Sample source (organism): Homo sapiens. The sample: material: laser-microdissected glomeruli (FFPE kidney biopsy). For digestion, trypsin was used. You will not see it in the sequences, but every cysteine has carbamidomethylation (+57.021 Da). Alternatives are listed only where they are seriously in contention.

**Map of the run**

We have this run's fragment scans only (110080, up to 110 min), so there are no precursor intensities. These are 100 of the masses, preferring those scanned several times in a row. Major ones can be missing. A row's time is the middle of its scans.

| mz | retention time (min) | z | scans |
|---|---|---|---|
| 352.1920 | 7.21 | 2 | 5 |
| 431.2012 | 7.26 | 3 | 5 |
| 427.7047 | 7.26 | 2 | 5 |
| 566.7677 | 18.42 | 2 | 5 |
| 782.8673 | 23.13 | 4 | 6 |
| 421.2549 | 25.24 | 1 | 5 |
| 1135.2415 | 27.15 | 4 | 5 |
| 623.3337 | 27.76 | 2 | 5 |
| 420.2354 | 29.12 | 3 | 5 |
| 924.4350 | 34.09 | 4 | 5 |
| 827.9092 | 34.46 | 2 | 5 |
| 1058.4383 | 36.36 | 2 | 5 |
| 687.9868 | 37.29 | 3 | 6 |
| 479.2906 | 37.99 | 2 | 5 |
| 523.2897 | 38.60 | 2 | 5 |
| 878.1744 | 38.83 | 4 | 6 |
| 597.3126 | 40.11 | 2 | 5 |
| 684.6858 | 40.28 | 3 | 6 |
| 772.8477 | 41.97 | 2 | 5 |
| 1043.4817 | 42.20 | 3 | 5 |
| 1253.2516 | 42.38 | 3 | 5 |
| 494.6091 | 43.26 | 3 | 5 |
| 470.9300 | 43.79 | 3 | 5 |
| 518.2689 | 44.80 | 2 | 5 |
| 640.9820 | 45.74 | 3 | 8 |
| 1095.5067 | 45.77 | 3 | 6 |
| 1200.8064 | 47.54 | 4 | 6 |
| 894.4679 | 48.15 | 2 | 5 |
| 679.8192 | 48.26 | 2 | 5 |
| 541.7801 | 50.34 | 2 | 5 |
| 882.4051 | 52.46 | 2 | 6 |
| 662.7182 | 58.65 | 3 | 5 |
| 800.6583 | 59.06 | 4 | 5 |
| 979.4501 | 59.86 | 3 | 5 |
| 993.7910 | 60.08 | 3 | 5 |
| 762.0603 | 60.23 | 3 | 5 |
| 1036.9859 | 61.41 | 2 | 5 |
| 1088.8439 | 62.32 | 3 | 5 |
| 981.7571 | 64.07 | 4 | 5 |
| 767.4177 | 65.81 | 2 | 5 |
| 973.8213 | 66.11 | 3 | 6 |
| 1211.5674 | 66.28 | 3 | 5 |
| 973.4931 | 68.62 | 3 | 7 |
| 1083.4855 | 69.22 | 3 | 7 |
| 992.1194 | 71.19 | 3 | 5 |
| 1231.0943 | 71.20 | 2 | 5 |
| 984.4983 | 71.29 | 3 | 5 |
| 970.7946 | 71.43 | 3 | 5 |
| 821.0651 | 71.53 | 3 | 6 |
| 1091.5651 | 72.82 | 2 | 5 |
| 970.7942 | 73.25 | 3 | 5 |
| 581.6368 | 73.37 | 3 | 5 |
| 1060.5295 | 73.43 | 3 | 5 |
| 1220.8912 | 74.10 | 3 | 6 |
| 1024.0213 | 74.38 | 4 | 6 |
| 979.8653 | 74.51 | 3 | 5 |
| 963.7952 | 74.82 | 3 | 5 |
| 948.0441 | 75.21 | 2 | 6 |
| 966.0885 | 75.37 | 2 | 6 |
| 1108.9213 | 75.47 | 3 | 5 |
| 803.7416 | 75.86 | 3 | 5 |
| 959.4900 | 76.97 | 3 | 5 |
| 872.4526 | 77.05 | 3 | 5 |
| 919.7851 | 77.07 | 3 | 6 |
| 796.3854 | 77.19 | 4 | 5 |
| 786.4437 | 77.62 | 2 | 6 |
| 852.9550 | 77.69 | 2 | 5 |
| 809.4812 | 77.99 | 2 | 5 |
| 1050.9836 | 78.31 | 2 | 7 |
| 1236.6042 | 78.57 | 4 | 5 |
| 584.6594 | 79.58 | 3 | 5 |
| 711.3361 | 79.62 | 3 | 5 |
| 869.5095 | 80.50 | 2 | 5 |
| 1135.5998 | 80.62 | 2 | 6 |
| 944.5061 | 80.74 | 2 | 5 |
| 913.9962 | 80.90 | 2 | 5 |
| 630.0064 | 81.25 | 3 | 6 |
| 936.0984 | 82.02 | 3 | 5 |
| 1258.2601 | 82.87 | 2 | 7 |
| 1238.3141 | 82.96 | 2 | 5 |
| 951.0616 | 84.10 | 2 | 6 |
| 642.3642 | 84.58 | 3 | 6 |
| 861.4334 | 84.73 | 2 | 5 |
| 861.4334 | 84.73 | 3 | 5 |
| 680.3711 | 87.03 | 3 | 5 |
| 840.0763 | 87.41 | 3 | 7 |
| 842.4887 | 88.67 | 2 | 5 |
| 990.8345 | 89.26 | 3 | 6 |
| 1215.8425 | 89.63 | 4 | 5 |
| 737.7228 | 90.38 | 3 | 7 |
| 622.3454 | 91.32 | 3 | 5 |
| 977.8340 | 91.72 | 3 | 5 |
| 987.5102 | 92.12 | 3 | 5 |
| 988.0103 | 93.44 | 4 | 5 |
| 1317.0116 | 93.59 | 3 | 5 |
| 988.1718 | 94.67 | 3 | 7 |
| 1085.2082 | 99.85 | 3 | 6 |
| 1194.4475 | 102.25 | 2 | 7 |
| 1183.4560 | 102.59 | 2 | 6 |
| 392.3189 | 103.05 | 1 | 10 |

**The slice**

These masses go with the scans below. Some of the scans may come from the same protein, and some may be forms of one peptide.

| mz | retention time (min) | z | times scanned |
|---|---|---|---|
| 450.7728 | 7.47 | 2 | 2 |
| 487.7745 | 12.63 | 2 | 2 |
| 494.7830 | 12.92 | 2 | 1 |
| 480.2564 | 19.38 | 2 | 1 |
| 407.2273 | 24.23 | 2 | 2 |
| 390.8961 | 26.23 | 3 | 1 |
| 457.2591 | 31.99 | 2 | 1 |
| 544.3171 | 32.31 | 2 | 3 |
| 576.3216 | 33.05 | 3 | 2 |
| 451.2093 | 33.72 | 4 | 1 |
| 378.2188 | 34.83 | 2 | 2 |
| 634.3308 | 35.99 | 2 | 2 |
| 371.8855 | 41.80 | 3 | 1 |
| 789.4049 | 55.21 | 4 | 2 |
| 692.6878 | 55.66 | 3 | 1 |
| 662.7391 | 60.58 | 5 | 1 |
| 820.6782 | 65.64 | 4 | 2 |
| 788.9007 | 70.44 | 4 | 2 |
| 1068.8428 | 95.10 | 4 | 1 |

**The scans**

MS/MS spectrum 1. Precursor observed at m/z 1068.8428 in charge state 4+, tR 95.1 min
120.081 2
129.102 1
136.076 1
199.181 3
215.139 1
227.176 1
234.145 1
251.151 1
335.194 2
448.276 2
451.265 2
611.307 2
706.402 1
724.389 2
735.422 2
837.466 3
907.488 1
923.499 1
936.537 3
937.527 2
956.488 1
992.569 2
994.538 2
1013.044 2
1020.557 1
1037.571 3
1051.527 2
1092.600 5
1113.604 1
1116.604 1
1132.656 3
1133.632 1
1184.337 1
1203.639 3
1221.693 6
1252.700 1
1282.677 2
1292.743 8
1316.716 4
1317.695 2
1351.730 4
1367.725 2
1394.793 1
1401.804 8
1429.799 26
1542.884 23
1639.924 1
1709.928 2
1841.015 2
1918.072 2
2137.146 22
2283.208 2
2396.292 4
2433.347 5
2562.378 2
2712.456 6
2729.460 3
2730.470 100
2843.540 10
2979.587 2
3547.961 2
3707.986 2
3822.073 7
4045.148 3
Assignments: 234.145 (y2 +SK) | 335.194 (y3 +T) | 448.276 (y4 +L) | 735.422 (y7 +STV) | 992.569 (y10 +ASV) | 1252.700 (y12 +FL) | 1918.072 (y18) | 2433.347 (y23) | 2562.378 (y24 +E) | 2730.470 (y26 +PA) | 2843.540 (y27 +L) | 3822.073 (y36) | 227.176 (b2 +LL) | 451.265 (b4 +SH) | 611.307 (b5 +C) | 724.389 (b6 +L) | 837.466 (b7 +L) | 936.537 (b8 +V) | 1037.571 (b9 +T) | 1221.693 (b11 +LA) | 1292.743 (b12 +A) | 1429.799 (b13 +H) | 1542.884 (b14 +L) | 1639.924 (b15 +P) | 129.102 (y1-H2O) | 2712.456 (y26-H2O) | 1709.928 (y33-NH3++) | 1132.656 (b10-H2O) | 706.402 (b13-H2O++) | 1316.716 (b25-H2O++) | 3707.986 (b35-H2O) | 199.181 (a2) | 1401.804 (a13) | 215.139 (TL internal) | 251.151 (HL internal) | 120.081 (immonium F)
Rank 1: LLSHCLLVTLAAHLPAEFTPAVHASLDK[+14.0157]FLASVSTVLTSK, 0.65; LLSHCLLVTLAAHLPAEFTPAVHASLD[+14.0157]KFLASVSTVLTSK, 0.15
Positional isomers that this scan does not fully resolve.
From: Hemoglobin subunit alpha (HBA1, P69905) (or a close relative), if the peptide is right

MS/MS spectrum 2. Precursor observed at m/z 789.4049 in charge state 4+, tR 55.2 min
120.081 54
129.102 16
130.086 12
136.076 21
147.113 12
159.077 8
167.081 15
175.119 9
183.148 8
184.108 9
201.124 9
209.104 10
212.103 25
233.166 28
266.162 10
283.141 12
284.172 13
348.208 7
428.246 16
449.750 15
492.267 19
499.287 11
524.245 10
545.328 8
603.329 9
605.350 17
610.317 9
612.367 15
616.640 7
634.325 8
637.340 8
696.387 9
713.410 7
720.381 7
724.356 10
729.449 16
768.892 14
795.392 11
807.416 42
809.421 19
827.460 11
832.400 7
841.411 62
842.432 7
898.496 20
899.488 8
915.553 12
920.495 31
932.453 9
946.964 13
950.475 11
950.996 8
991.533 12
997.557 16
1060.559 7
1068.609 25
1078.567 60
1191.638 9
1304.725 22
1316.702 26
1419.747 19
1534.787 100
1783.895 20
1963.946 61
Assignments: no ion series assigned
Rank 1: no peptide assigned

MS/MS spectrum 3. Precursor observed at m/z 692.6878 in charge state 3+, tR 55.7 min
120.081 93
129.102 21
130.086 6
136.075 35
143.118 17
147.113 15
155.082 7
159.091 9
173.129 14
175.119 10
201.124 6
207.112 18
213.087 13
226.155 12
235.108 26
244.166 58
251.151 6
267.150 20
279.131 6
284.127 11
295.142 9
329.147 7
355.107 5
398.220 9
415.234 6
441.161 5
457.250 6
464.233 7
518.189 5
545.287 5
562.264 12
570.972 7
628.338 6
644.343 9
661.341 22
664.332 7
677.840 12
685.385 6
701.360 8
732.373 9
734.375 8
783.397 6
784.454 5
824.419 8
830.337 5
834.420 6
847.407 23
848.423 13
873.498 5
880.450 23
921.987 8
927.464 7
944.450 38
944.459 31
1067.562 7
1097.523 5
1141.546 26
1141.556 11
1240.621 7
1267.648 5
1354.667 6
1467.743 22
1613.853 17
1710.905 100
Assignments: 147.113 (y1 +K) | 244.166 (y2 +P) | 685.385 (y6) | 784.454 (y7 +V) | 457.250 (y8++ +E) | 1067.562 (y10 +GP) | 1267.648 (y12 +AE) | 1613.853 (y15 +GFK[+14.0157]) | 1710.905 (y16 +P) | 570.972 (y16+++) | 235.108 (b2 +FS) | 880.450 (b8) | 129.102 (y1-H2O) | 130.086 (y1-NH3) | 226.155 (y2-H2O) | 207.112 (a2) | 155.082 (PG internal) | 329.147 (DVN internal) | 644.343 (PGFK[+14.0157]AE internal) | 120.081 (immonium F)
Rank 1: FSMPGFK[+14.0157]AEGPEVDVNLPK, 0.85
From: Neuroblast differentiation-associated protein AHNAK (AHNAK, Q09666)

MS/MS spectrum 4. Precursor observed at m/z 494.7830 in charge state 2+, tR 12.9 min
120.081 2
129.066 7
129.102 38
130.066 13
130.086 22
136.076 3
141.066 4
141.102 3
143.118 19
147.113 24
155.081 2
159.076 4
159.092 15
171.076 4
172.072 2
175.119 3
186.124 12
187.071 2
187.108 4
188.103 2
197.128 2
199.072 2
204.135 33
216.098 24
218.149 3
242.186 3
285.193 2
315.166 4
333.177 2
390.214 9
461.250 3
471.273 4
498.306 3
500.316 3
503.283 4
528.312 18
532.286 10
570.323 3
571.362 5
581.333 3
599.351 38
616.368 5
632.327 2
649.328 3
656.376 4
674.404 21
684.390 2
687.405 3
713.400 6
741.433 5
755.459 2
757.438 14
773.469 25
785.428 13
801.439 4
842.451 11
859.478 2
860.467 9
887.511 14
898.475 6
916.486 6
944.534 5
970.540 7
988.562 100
Assignments: 147.113 (y1 +K) | 204.135 (y2 +G) | 390.214 (y3 +W) | 461.250 (y4 +A) | 532.286 (y5 +A) | 674.404 (y6 +K[+14.0157]) | 773.469 (y7 +V) | 887.511 (y8 +N) | 216.098 (b2 +TN) | 315.166 (b3 +V) | 528.312 (b5 +K[+14.0157]A) | 599.351 (b6 +A) | 785.428 (b7 +W) | 842.451 (b8 +G) | 129.102 (y1-H2O) | 130.086 (y1-NH3) | 186.124 (y2-H2O) | 187.108 (y2-NH3) | 199.072 (b2-NH3) | 188.103 (a2) | 500.316 (a5) | 757.438 (a7) | 988.562 (prec) | 242.186 (VK[+14.0157] internal) | 285.193 (K[+14.0157]AA internal) | 471.273 (K[+14.0157]AAW internal) | 159.092 (immonium W)
Rank 1: TNVK[+14.0157]AAWGK, 0.90
From: Hemoglobin subunit alpha (HBA1, P69905) (or a close relative)

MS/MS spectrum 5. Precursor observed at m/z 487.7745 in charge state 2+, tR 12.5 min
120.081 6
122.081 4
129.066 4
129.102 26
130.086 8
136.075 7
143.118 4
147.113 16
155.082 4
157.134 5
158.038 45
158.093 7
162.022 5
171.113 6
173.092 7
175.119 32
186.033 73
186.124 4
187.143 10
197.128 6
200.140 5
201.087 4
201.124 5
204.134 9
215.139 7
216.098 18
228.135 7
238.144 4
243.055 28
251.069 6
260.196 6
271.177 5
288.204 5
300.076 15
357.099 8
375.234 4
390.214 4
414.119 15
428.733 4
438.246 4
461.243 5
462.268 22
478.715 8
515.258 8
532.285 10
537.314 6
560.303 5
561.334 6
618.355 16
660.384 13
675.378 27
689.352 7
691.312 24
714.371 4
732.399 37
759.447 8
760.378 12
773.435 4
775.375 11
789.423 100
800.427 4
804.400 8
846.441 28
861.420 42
Against scan 4, the neutral mass is about 14.02 Da lighter. Shared peaks include that scan's b2, y1, y2, y3 and y5. Moved by the same mass: scan 4's y6 to 660.384, y7 to 759.447.
Assignments: 147.113 (y1 +K) | 204.134 (y2 +G) | 390.214 (y3 +W) | 532.285 (y5 +AA) | 660.384 (y6 +K) | 759.447 (y7 +V) | 216.098 (b2 +TN) | 129.102 (y1-H2O) | 130.086 (y1-NH3) | 186.124 (y2-H2O) | 515.258 (y5-NH3) | 428.733 (y8-NH3++)
Rank 1: TNVKAAWGK, 0.90
From: Hemoglobin subunit alpha (HBA1, P69905) (or a close relative)

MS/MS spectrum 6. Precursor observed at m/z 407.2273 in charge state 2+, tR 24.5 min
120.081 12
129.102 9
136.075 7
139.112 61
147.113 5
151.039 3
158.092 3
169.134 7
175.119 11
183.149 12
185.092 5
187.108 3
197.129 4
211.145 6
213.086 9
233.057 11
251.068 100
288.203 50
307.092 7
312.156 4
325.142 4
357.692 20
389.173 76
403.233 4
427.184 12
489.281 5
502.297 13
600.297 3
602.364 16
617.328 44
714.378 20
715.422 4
Assignments: 175.119 (y1 +R) | 288.203 (y2 +I) | 403.233 (y3 +D) | 502.297 (y4 +V) | 617.328 (y5 +D) | 714.378 (y6 +P) | 357.692 (y6++) | 197.129 (b2 +VP) | 312.156 (b3 +D) | 158.092 (y1-NH3) | 600.297 (y5-NH3) | 169.134 (a2) | 427.184 (PDVD internal)
Rank 1: VPDVDIR, 0.99
From: Neuroblast differentiation-associated protein AHNAK (AHNAK, Q09666)

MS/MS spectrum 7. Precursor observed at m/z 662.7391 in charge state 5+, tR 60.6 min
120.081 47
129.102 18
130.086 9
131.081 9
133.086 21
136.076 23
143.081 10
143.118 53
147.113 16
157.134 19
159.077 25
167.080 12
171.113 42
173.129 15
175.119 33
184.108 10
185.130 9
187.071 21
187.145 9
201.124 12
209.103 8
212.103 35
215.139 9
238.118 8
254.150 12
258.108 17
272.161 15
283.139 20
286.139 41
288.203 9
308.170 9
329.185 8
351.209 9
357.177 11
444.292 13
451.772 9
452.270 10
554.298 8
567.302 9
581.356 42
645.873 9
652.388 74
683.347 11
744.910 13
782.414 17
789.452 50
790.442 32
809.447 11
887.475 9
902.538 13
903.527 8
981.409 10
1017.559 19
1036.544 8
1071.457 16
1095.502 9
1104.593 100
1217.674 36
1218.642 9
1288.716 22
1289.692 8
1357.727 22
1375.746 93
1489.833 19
Assignments: 175.119 (y1 +R) | 288.203 (y2 +L) | 444.292 (y3 +K[+27.9949]) | 581.356 (y4 +H) | 652.388 (y5 +A) | 789.452 (y6 +H) | 902.538 (y7 +L) | 451.772 (y7++) | 1017.559 (y8 +D) | 1104.593 (y9 +S) | 1217.674 (y10 +L) | 1288.716 (y11 +A) | 1375.746 (y12 +S) | 744.910 (y13++ +L) | 171.113 (b2 +VA) | 286.139 (b3 +D) | 357.177 (b4 +A) | 1357.727 (y12-H2O) | 143.118 (a2) | 329.185 (a4) | 131.081 (SA-CO internal) | 157.134 (AL-CO internal) | 159.077 (SA internal) | 173.129 (LS-CO internal) | 184.108 (PN-CO internal) | 185.130 (AL internal) | 187.071 (AD internal) | 187.145 (LT-CO internal) | 201.124 (LS internal) | 209.103 (AH internal) | 212.103 (PN internal) | 215.139 (LT internal) | 254.150 (ALS-H2O internal) | 258.108 (ADA internal) | 272.161 (ALS internal) | 283.139 (PNA internal) | 308.170 (VAH internal) | 452.270 (y7++ isotope)
Rank 1: VADALTNAVAHVDDM[+15.9949]PNALSALSDLHAHK[+27.9949]LR, 0.60; VADALTNAVAHVDDMP[+15.9949]NALSALSDLHAHK[+27.9949]LR, 0.25
Positional isomers that this scan does not fully resolve.
From: Hemoglobin subunit alpha (HBA1, P69905) (or a close relative)

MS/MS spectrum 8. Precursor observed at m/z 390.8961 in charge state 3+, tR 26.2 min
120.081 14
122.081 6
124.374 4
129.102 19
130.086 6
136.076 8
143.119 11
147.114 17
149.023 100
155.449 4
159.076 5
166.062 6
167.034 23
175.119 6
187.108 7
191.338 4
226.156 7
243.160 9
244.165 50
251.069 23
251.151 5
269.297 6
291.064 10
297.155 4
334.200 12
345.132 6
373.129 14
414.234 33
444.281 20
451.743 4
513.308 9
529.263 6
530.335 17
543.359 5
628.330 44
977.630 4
Assignments: 147.114 (y1 +K) | 244.165 (y2 +P) | 444.281 (y4 +SL) | 414.234 (b4) | 513.308 (b5 +V) | 628.330 (b6 +D) | 129.102 (y1-H2O) | 130.086 (y1-NH3) | 226.156 (y2-H2O)
Rank 1: VK[+14.0157]GDVDVSLPK, 0.70; VKGD[+14.0157]VDVSLPK, 0.15
Positional isomers that this scan does not fully resolve.
From: Neuroblast differentiation-associated protein AHNAK (AHNAK, Q09666)

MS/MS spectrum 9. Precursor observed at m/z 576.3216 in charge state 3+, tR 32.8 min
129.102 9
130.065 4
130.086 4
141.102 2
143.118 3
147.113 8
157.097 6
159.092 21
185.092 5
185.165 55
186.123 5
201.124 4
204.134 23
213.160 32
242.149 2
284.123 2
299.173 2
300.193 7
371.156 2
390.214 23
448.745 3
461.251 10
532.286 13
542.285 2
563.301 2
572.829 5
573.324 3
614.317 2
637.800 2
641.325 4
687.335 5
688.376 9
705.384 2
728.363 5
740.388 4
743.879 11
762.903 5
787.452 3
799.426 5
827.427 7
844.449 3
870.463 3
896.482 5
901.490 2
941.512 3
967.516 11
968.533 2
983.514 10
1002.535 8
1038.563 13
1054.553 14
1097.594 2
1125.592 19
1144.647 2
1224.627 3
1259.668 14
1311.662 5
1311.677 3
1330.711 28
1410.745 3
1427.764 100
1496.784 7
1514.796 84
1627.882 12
Assignments: 147.113 (y1 +K) | 204.134 (y2 +G) | 390.214 (y3 +W) | 461.251 (y4 +A) | 532.286 (y5 +A) | 1144.647 (y10) | 572.829 (y10++) | 1259.668 (y11 +D) | 1330.711 (y12 +A) | 1427.764 (y13 +P) | 1514.796 (y14 +S) | 1627.882 (y15 +L) | 213.160 (b2 +VL) | 300.193 (b3 +S) | 129.102 (y1-H2O) | 130.086 (y1-NH3) | 186.123 (y2-H2O) | 1410.745 (y13-NH3) | 705.384 (y13-H2O++) | 1496.784 (y14-H2O) | 185.165 (a2) | 157.097 (SP-CO internal) | 185.092 (SP internal) | 201.124 (LS internal) | 242.149 (K[+42.0106]A internal) | 284.123 (PAD internal) | 371.156 (SPAD internal) | 143.118 (immonium K(ac)) | 159.092 (immonium W)
Rank 1: VLSPADKTNVK[+42.0106]AAWGK, 0.45; VLSPADK[+42.0106]TNVKAAWGK, 0.40
Positional isomers that this scan does not fully resolve.
From: Hemoglobin subunit alpha (HBA1, P69905) (or a close relative)

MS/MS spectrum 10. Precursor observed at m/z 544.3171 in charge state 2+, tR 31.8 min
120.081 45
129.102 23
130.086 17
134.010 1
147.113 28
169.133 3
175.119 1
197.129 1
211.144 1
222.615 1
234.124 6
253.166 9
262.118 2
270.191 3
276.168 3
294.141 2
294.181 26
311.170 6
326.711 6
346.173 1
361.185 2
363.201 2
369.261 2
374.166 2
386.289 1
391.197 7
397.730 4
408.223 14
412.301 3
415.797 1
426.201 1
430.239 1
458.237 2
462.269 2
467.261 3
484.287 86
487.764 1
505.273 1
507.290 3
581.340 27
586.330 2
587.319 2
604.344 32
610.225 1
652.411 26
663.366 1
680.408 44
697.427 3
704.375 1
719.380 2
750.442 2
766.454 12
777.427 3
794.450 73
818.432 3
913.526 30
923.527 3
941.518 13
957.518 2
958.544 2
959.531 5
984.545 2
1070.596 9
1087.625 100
Assignments: 147.113 (y1 +K) | 294.181 (y2 +F) | 408.223 (y3 +N) | 507.290 (y4 +V) | 604.344 (y5 +P) | 818.432 (y7 +VD) | 270.191 (b2 +LR) | 369.261 (b3 +V) | 484.287 (b4 +D) | 581.340 (b5 +P) | 680.408 (b6 +V) | 794.450 (b7 +N) | 397.730 (b7++) | 941.518 (b8 +F) | 129.102 (y1-H2O) | 130.086 (y1-NH3) | 276.168 (y2-H2O) | 391.197 (y3-NH3) | 587.319 (y5-NH3) | 957.518 (y8-NH3) | 253.166 (b2-NH3) | 467.261 (b4-NH3) | 777.427 (b7-NH3) | 652.411 (a6) | 766.454 (a7) | 913.526 (a8) | 1087.625 (prec) | 169.133 (PV-CO internal) | 197.129 (PV internal) | 234.124 (NF-CO internal) | 262.118 (NF internal) | 311.170 (PVN internal) | 361.185 (VNF internal) | 426.201 (DPVN internal) | 458.237 (PVNF internal) | 120.081 (immonium F)
Rank 1: LRVDPVNFK, 0.99
From: Hemoglobin subunit alpha (HBA1, P69905) (or a close relative)

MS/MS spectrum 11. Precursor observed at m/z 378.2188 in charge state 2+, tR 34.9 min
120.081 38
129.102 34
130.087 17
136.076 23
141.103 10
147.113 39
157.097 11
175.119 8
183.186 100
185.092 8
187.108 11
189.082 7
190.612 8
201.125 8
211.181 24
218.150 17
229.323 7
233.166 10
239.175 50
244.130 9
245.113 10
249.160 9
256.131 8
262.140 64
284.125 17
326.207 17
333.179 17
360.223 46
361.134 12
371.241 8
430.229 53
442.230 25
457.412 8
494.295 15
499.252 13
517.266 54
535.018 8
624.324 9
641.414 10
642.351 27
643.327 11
Assignments: 147.113 (y1 +K) | 262.140 (y2 +D) | 333.179 (y3 +A) | 430.229 (y4 +P) | 517.266 (y5 +S) | 239.175 (b2 +[+26.0157]-VL) | 326.207 (b3 +S) | 494.295 (b5 +PA) | 129.102 (y1-H2O) | 130.087 (y1-NH3) | 244.130 (y2-H2O) | 245.113 (y2-NH3) | 499.252 (y5-H2O) | 211.181 (a2) | 157.097 (SP-CO internal) | 185.092 (SP internal) | 201.125 (LS internal) | 256.131 (SPA internal) | 284.125 (PAD internal)
Rank 1: [+26.0157]-VLSPADK, 0.90
From: Hemoglobin subunit alpha (HBA1, P69905) (or a close relative)

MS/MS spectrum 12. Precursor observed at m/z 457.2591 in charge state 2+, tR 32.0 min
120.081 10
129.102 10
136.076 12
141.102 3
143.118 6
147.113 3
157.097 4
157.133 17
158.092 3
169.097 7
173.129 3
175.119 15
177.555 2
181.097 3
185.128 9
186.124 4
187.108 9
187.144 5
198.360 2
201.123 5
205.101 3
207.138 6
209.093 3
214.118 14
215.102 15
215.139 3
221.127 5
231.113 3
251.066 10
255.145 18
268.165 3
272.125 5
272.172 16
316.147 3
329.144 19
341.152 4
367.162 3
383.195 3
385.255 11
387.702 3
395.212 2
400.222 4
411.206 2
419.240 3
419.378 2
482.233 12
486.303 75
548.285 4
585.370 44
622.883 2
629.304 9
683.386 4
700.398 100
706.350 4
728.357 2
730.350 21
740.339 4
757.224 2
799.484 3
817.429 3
Assignments: 175.119 (y1 +R) | 272.172 (y2 +P) | 385.255 (y3 +L) | 486.303 (y4 +T) | 585.370 (y5 +V) | 700.398 (y6 +D) | 214.118 (b3 +GGV) | 329.144 (b4 +D) | 158.092 (y1-NH3) | 255.145 (y2-NH3) | 186.124 (a3) | 129.102 (GV-CO internal) | 157.097 (GV internal) | 173.129 (VT-CO internal) | 187.108 (VD-CO internal) | 187.144 (TL-CO internal) | 201.123 (VT internal) | 215.102 (VD internal) | 215.139 (TL internal) | 272.125 (GVD internal) | 316.147 (DVT internal)
Rank 1: GGVDVTLPR, 0.99
From: Neuroblast differentiation-associated protein AHNAK (AHNAK, Q09666)

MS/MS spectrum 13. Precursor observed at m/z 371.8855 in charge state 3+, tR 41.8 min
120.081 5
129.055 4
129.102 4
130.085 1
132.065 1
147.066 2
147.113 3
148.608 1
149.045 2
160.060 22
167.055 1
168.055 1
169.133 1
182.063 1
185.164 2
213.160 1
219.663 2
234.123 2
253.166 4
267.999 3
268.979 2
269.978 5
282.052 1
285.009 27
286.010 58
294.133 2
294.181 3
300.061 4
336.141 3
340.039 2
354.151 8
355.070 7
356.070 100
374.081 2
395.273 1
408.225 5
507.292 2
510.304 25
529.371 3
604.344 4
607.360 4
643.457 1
Compared with scan 10, the neutral mass is about 26.02 Da heavier. The peaks in common include that scan's y1, y2, y3, y4 and y5. Shifted by that mass: that scan's b3 to 395.273, b4 to 510.304, b5 to 607.360.
Assignments: 147.113 (y1 +K) | 294.181 (y2 +F) | 408.225 (y3 +N) | 507.292 (y4 +V) | 604.344 (y5 +P) | 148.608 (b2++ +[+26.0157]-LR) | 395.273 (b3 +V) | 510.304 (b4 +D) | 607.360 (b5 +P) | 129.102 (y1-H2O) | 130.085 (y1-NH3) | 120.081 (immonium F)
Rank 1: [+26.0157]-LRVDPVNFK, 0.70
From: Hemoglobin subunit alpha (HBA1, P69905) (or a close relative), if the peptide is right

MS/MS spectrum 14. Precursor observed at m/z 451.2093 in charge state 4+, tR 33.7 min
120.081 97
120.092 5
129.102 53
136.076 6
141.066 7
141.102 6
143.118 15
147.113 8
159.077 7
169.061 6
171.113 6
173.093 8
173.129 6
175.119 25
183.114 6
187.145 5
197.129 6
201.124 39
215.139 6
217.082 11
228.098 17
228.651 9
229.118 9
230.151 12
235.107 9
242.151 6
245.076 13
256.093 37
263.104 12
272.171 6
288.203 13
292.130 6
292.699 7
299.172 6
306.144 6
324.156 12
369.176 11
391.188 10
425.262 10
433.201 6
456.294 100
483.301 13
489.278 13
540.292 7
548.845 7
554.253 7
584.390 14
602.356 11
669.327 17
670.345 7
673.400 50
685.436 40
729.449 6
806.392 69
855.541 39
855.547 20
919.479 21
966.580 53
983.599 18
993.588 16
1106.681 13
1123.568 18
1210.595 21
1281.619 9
Assignments: 175.119 (y1 +R) | 288.203 (y2 +L) | 425.262 (y3 +H) | 540.292 (y4 +D) | 669.327 (y5 +E) | 806.392 (y6 +H) | 919.479 (y7 +I) | 1123.568 (y9 +GF) | 1210.595 (y10 +S) | 1281.619 (y11 +A) | 263.104 (b2 +FD) | 235.107 (a2) | 292.130 (SGF internal) | 120.081 (immonium F)
Rank 1: FDEEASGFIHEDHLR, 0.99
From: Myosin regulatory light polypeptide 9 (MYL9, P24844)

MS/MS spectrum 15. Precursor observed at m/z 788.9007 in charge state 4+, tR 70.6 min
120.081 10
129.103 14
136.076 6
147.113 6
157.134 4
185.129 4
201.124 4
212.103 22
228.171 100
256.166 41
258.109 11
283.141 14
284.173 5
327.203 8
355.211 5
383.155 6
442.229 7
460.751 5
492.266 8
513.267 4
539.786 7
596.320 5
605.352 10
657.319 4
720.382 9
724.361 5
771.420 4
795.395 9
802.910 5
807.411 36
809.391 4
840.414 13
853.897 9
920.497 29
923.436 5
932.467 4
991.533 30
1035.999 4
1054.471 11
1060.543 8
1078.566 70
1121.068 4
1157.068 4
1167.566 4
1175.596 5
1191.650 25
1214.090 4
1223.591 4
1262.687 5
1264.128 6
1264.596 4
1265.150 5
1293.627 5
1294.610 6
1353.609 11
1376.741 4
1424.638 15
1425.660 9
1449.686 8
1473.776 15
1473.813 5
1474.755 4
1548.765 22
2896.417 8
Assignments: 147.113 (y1 +K) | 284.173 (y2 +H) | 355.211 (y3 +A) | 492.266 (y4 +H) | 605.352 (y5 +L) | 720.382 (y6 +D) | 807.411 (y7 +S) | 920.497 (y8 +L) | 460.751 (y8++) | 991.533 (y9 +A) | 1078.566 (y10 +S) | 539.786 (y10++) | 1191.650 (y11 +L) | 1262.687 (y12 +A) | 1376.741 (y13 +N) | 1473.776 (y14 +P) | 802.910 (y15++ +M) | 1035.999 (y19++) | 1121.068 (y21++ +VA) | 1264.128 (y24++ +TNA) | 256.166 (b2 +K[+27.9949]V) | 327.203 (b3 +A) | 442.229 (b4 +D) | 513.267 (b5 +A) | 1548.765 (b15) | 840.414 (b16++ +M) | 1060.543 (y10-H2O) | 129.103 (a1) | 228.171 (a2) | 157.134 (AL-CO internal) | 185.129 (AL internal) | 201.124 (LS internal) | 212.103 (PN internal) | 258.109 (ADA internal) | 283.141 (PNA internal)
Rank 1: K[+27.9949]VADALTNAVAHVDDMPNALSALSDLHAHK, 0.90
From: Hemoglobin subunit alpha (HBA1, P69905) (or a close relative)

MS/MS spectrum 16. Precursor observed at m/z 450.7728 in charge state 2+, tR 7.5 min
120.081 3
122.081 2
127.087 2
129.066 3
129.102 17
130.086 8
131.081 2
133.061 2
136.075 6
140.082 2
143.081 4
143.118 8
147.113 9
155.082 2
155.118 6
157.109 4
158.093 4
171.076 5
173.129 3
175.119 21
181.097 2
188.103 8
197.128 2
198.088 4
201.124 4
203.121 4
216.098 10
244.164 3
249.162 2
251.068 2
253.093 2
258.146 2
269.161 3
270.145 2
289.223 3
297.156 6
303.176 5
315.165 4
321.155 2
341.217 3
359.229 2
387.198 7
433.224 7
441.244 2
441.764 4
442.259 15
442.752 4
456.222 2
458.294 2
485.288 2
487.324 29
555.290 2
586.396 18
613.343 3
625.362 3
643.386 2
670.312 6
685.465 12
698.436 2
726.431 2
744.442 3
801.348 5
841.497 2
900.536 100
Assignments: 175.119 (y1 +R) | 643.386 (y5) | 744.442 (y6 +T) | 485.288 (b4) | 613.343 (b5 +Q) | 726.431 (b6 +L) | 157.109 (y1-H2O) | 158.093 (y1-NH3) | 698.436 (a6) | 441.764 (prec-H2O++) | 442.259 (prec-NH3++) | 900.536 (prec)
Rank 1: RTVQQLR, 0.75; EKARLQR, 0.15
Different peptides fit this precursor.
From: Guanine nucleotide-binding protein G(I)/G(S)/G(O) subunit gamma-12 (GNG12, Q9UBI6) (or a close relative), if the peptide is right

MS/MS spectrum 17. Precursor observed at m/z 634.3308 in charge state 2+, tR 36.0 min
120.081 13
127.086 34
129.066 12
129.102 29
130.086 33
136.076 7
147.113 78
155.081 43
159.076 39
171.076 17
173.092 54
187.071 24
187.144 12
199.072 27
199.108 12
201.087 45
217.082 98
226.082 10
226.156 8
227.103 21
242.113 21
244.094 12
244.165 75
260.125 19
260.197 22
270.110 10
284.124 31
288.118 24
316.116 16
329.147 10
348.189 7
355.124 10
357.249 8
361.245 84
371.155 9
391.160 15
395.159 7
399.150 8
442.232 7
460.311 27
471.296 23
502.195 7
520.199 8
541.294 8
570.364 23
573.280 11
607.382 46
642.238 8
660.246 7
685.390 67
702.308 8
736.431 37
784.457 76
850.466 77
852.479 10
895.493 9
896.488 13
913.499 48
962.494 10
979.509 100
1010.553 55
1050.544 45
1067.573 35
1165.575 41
Compared with scan 3, this peptide measures about 808.39 Da lighter. The peaks in common include scan 3's y1, y2, y6, y7 and y10.
Assignments: 147.113 (y1 +K) | 244.165 (y2 +P) | 357.249 (y3 +L) | 471.296 (y4 +N) | 570.364 (y5 +V) | 685.390 (y6 +D) | 784.457 (y7 +V) | 913.499 (y8 +E) | 1010.553 (y9 +P) | 1067.573 (y10 +G) | 201.087 (b2 +AE) | 129.102 (y1-H2O) | 130.086 (y1-NH3) | 226.156 (y2-H2O) | 895.493 (y8-H2O) | 1050.544 (y10-NH3) | 173.092 (a2) | 284.124 (EGP internal) | 329.147 (DVN internal) | 442.232 (DVNL internal)
Rank 1: AEGPEVDVNLPK, 0.99
From: Neuroblast differentiation-associated protein AHNAK (AHNAK, Q09666)

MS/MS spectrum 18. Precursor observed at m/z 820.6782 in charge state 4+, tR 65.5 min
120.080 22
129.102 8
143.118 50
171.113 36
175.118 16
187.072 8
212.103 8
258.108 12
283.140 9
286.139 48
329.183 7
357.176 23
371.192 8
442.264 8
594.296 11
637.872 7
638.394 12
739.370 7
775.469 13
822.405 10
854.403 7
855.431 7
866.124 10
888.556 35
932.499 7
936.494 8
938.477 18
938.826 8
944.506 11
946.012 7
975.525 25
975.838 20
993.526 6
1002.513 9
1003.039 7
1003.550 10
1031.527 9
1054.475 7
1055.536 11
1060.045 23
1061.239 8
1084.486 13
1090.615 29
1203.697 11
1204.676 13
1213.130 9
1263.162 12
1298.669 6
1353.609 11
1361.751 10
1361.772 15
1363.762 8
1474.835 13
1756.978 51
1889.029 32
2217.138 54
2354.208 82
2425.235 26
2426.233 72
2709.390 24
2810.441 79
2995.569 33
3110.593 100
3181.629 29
Assignments: 175.118 (y1 +R) | 775.469 (y6) | 888.556 (y7 +L) | 1090.615 (y9 +SD) | 1203.697 (y10 +L) | 637.872 (y11++ +A) | 1361.772 (y12 +S) | 1474.835 (y13 +L) | 1756.978 (y16 +PNA) | 944.506 (y17++ +M) | 2217.138 (y20 +VDD) | 2354.208 (y21 +H) | 2425.235 (y22 +A) | 1213.130 (y22++) | 2709.390 (y25 +NAV) | 2810.441 (y26 +T) | 171.113 (b2 +VA) | 286.139 (b3 +D) | 357.176 (b4 +A) | 993.526 (y18-NH3++) | 739.370 (b8-NH3) | 143.118 (a2) | 329.183 (a4) | 187.072 (AD internal) | 212.103 (PN internal) | 258.108 (ADA internal) | 283.140 (PNA internal) | 371.192 (ADAL internal) | 2426.233 (y22 isotope)
Rank 1: VADALTNAVAHVDDMPNALSALSDLHAHK[+14.0157]LR, 0.85
From: Hemoglobin subunit alpha (HBA1, P69905) (or a close relative)

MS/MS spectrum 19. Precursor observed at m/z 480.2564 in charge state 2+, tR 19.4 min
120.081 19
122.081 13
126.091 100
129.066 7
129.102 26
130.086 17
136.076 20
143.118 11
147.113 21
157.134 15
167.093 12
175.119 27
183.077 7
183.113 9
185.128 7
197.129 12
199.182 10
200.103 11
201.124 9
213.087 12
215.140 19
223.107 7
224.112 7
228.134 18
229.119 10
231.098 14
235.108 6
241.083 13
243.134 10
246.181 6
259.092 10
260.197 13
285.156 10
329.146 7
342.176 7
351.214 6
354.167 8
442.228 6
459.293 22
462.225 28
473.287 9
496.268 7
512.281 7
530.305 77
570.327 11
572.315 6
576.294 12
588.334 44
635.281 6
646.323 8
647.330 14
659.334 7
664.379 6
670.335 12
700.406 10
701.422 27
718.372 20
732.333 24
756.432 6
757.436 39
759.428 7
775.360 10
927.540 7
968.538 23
Assignments: 147.113 (y1 +K) | 260.197 (y2 +I) | 459.293 (y4 +AQ) | 588.334 (y5 +E) | 701.422 (y6 +I) | 351.214 (y6++) | 259.092 (b2 +EE) | 129.102 (y1-H2O) | 130.086 (y1-NH3) | 570.327 (y5-H2O) | 241.083 (b2-H2O) | 354.167 (b3-H2O) | 231.098 (a2) | 329.146 (EAQ internal) | 442.228 (IEAQ internal)
Rank 1: EEIEAQIK, 0.85
From: 26S proteasome non-ATPase regulatory subunit 9 (PSMD9, O00233) (or a close relative)

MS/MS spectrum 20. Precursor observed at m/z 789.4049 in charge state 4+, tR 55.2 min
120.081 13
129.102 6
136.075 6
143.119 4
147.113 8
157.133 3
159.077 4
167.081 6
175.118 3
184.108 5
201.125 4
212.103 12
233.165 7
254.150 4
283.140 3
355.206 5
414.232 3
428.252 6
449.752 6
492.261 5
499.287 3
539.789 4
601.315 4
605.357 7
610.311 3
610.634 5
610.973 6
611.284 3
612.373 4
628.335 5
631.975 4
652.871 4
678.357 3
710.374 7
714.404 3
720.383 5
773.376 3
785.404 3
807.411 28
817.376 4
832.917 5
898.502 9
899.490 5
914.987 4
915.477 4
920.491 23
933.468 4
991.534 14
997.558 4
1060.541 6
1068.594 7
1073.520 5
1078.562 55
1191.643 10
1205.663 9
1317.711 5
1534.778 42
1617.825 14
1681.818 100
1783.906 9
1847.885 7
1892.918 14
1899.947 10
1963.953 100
Assignments: no ion series assigned
Rank 1: no confident match

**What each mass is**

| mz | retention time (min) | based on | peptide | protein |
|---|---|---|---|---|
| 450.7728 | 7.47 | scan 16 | RTVQQLR (uncertain) | GNG12 (or a close relative), if the peptide is right |
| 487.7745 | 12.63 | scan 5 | TNVKAAWGK | HBA1 (or a close relative) |
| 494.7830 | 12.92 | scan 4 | TNVK[+14.0157]AAWGK | HBA1 (or a close relative) |
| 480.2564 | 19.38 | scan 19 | EEIEAQIK | PSMD9 (or a close relative) |
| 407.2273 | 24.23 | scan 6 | VPDVDIR | AHNAK |
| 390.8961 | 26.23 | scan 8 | VK[+14.0157]GDVDVSLPK (site uncertain) | AHNAK |
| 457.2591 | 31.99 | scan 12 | GGVDVTLPR | AHNAK |
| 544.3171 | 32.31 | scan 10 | LRVDPVNFK | HBA1 (or a close relative) |
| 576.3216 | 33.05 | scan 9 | VLSPADKTNVK[+42.0106]AAWGK (site uncertain) | HBA1 (or a close relative) |
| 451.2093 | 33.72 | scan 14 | FDEEASGFIHEDHLR | MYL9 |
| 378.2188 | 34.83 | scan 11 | [+26.0157]-VLSPADK | HBA1 (or a close relative) |
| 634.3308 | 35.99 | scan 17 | AEGPEVDVNLPK | AHNAK |
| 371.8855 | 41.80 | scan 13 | [+26.0157]-LRVDPVNFK (uncertain) | HBA1 (or a close relative), if the peptide is right |
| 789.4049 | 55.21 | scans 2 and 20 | unknown | - |
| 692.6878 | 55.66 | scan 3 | FSMPGFK[+14.0157]AEGPEVDVNLPK | AHNAK |
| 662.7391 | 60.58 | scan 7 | VADALTNAVAHVDDM[+15.9949]PNALSALSDLHAHK[+27.9949]LR (site uncertain) | HBA1 (or a close relative) |
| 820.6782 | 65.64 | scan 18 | VADALTNAVAHVDDMPNALSALSDLHAHK[+14.0157]LR | HBA1 (or a close relative) |
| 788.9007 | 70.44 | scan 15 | K[+27.9949]VADALTNAVAHVDDMPNALSALSDLHAHK | HBA1 (or a close relative) |
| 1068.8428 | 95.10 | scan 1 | LLSHCLLVTLAAHLPAEFTPAVHASLDK[+14.0157]FLASVSTVLTSK (uncertain) | HBA1 (or a close relative), if the peptide is right |

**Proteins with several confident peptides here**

- Scans 3, 6, 8, 12 and 17: 5 peptides of Neuroblast differentiation-associated protein AHNAK (AHNAK, Q09666). These scans cover residues 585-593, 764-775, 885-903, 1098-1104 and 2131-2141 of its 5890 residues.
- Scans 4, 5, 7, 9, 10, 11, 15 and 18: 6 peptides of Hemoglobin subunit alpha (HBA1, P69905). These scans cover residues 2-17 and 62-100 of its 142 residues. 1 of the peptides could also come from a close relative. Scans 1 and 13 may belong here too.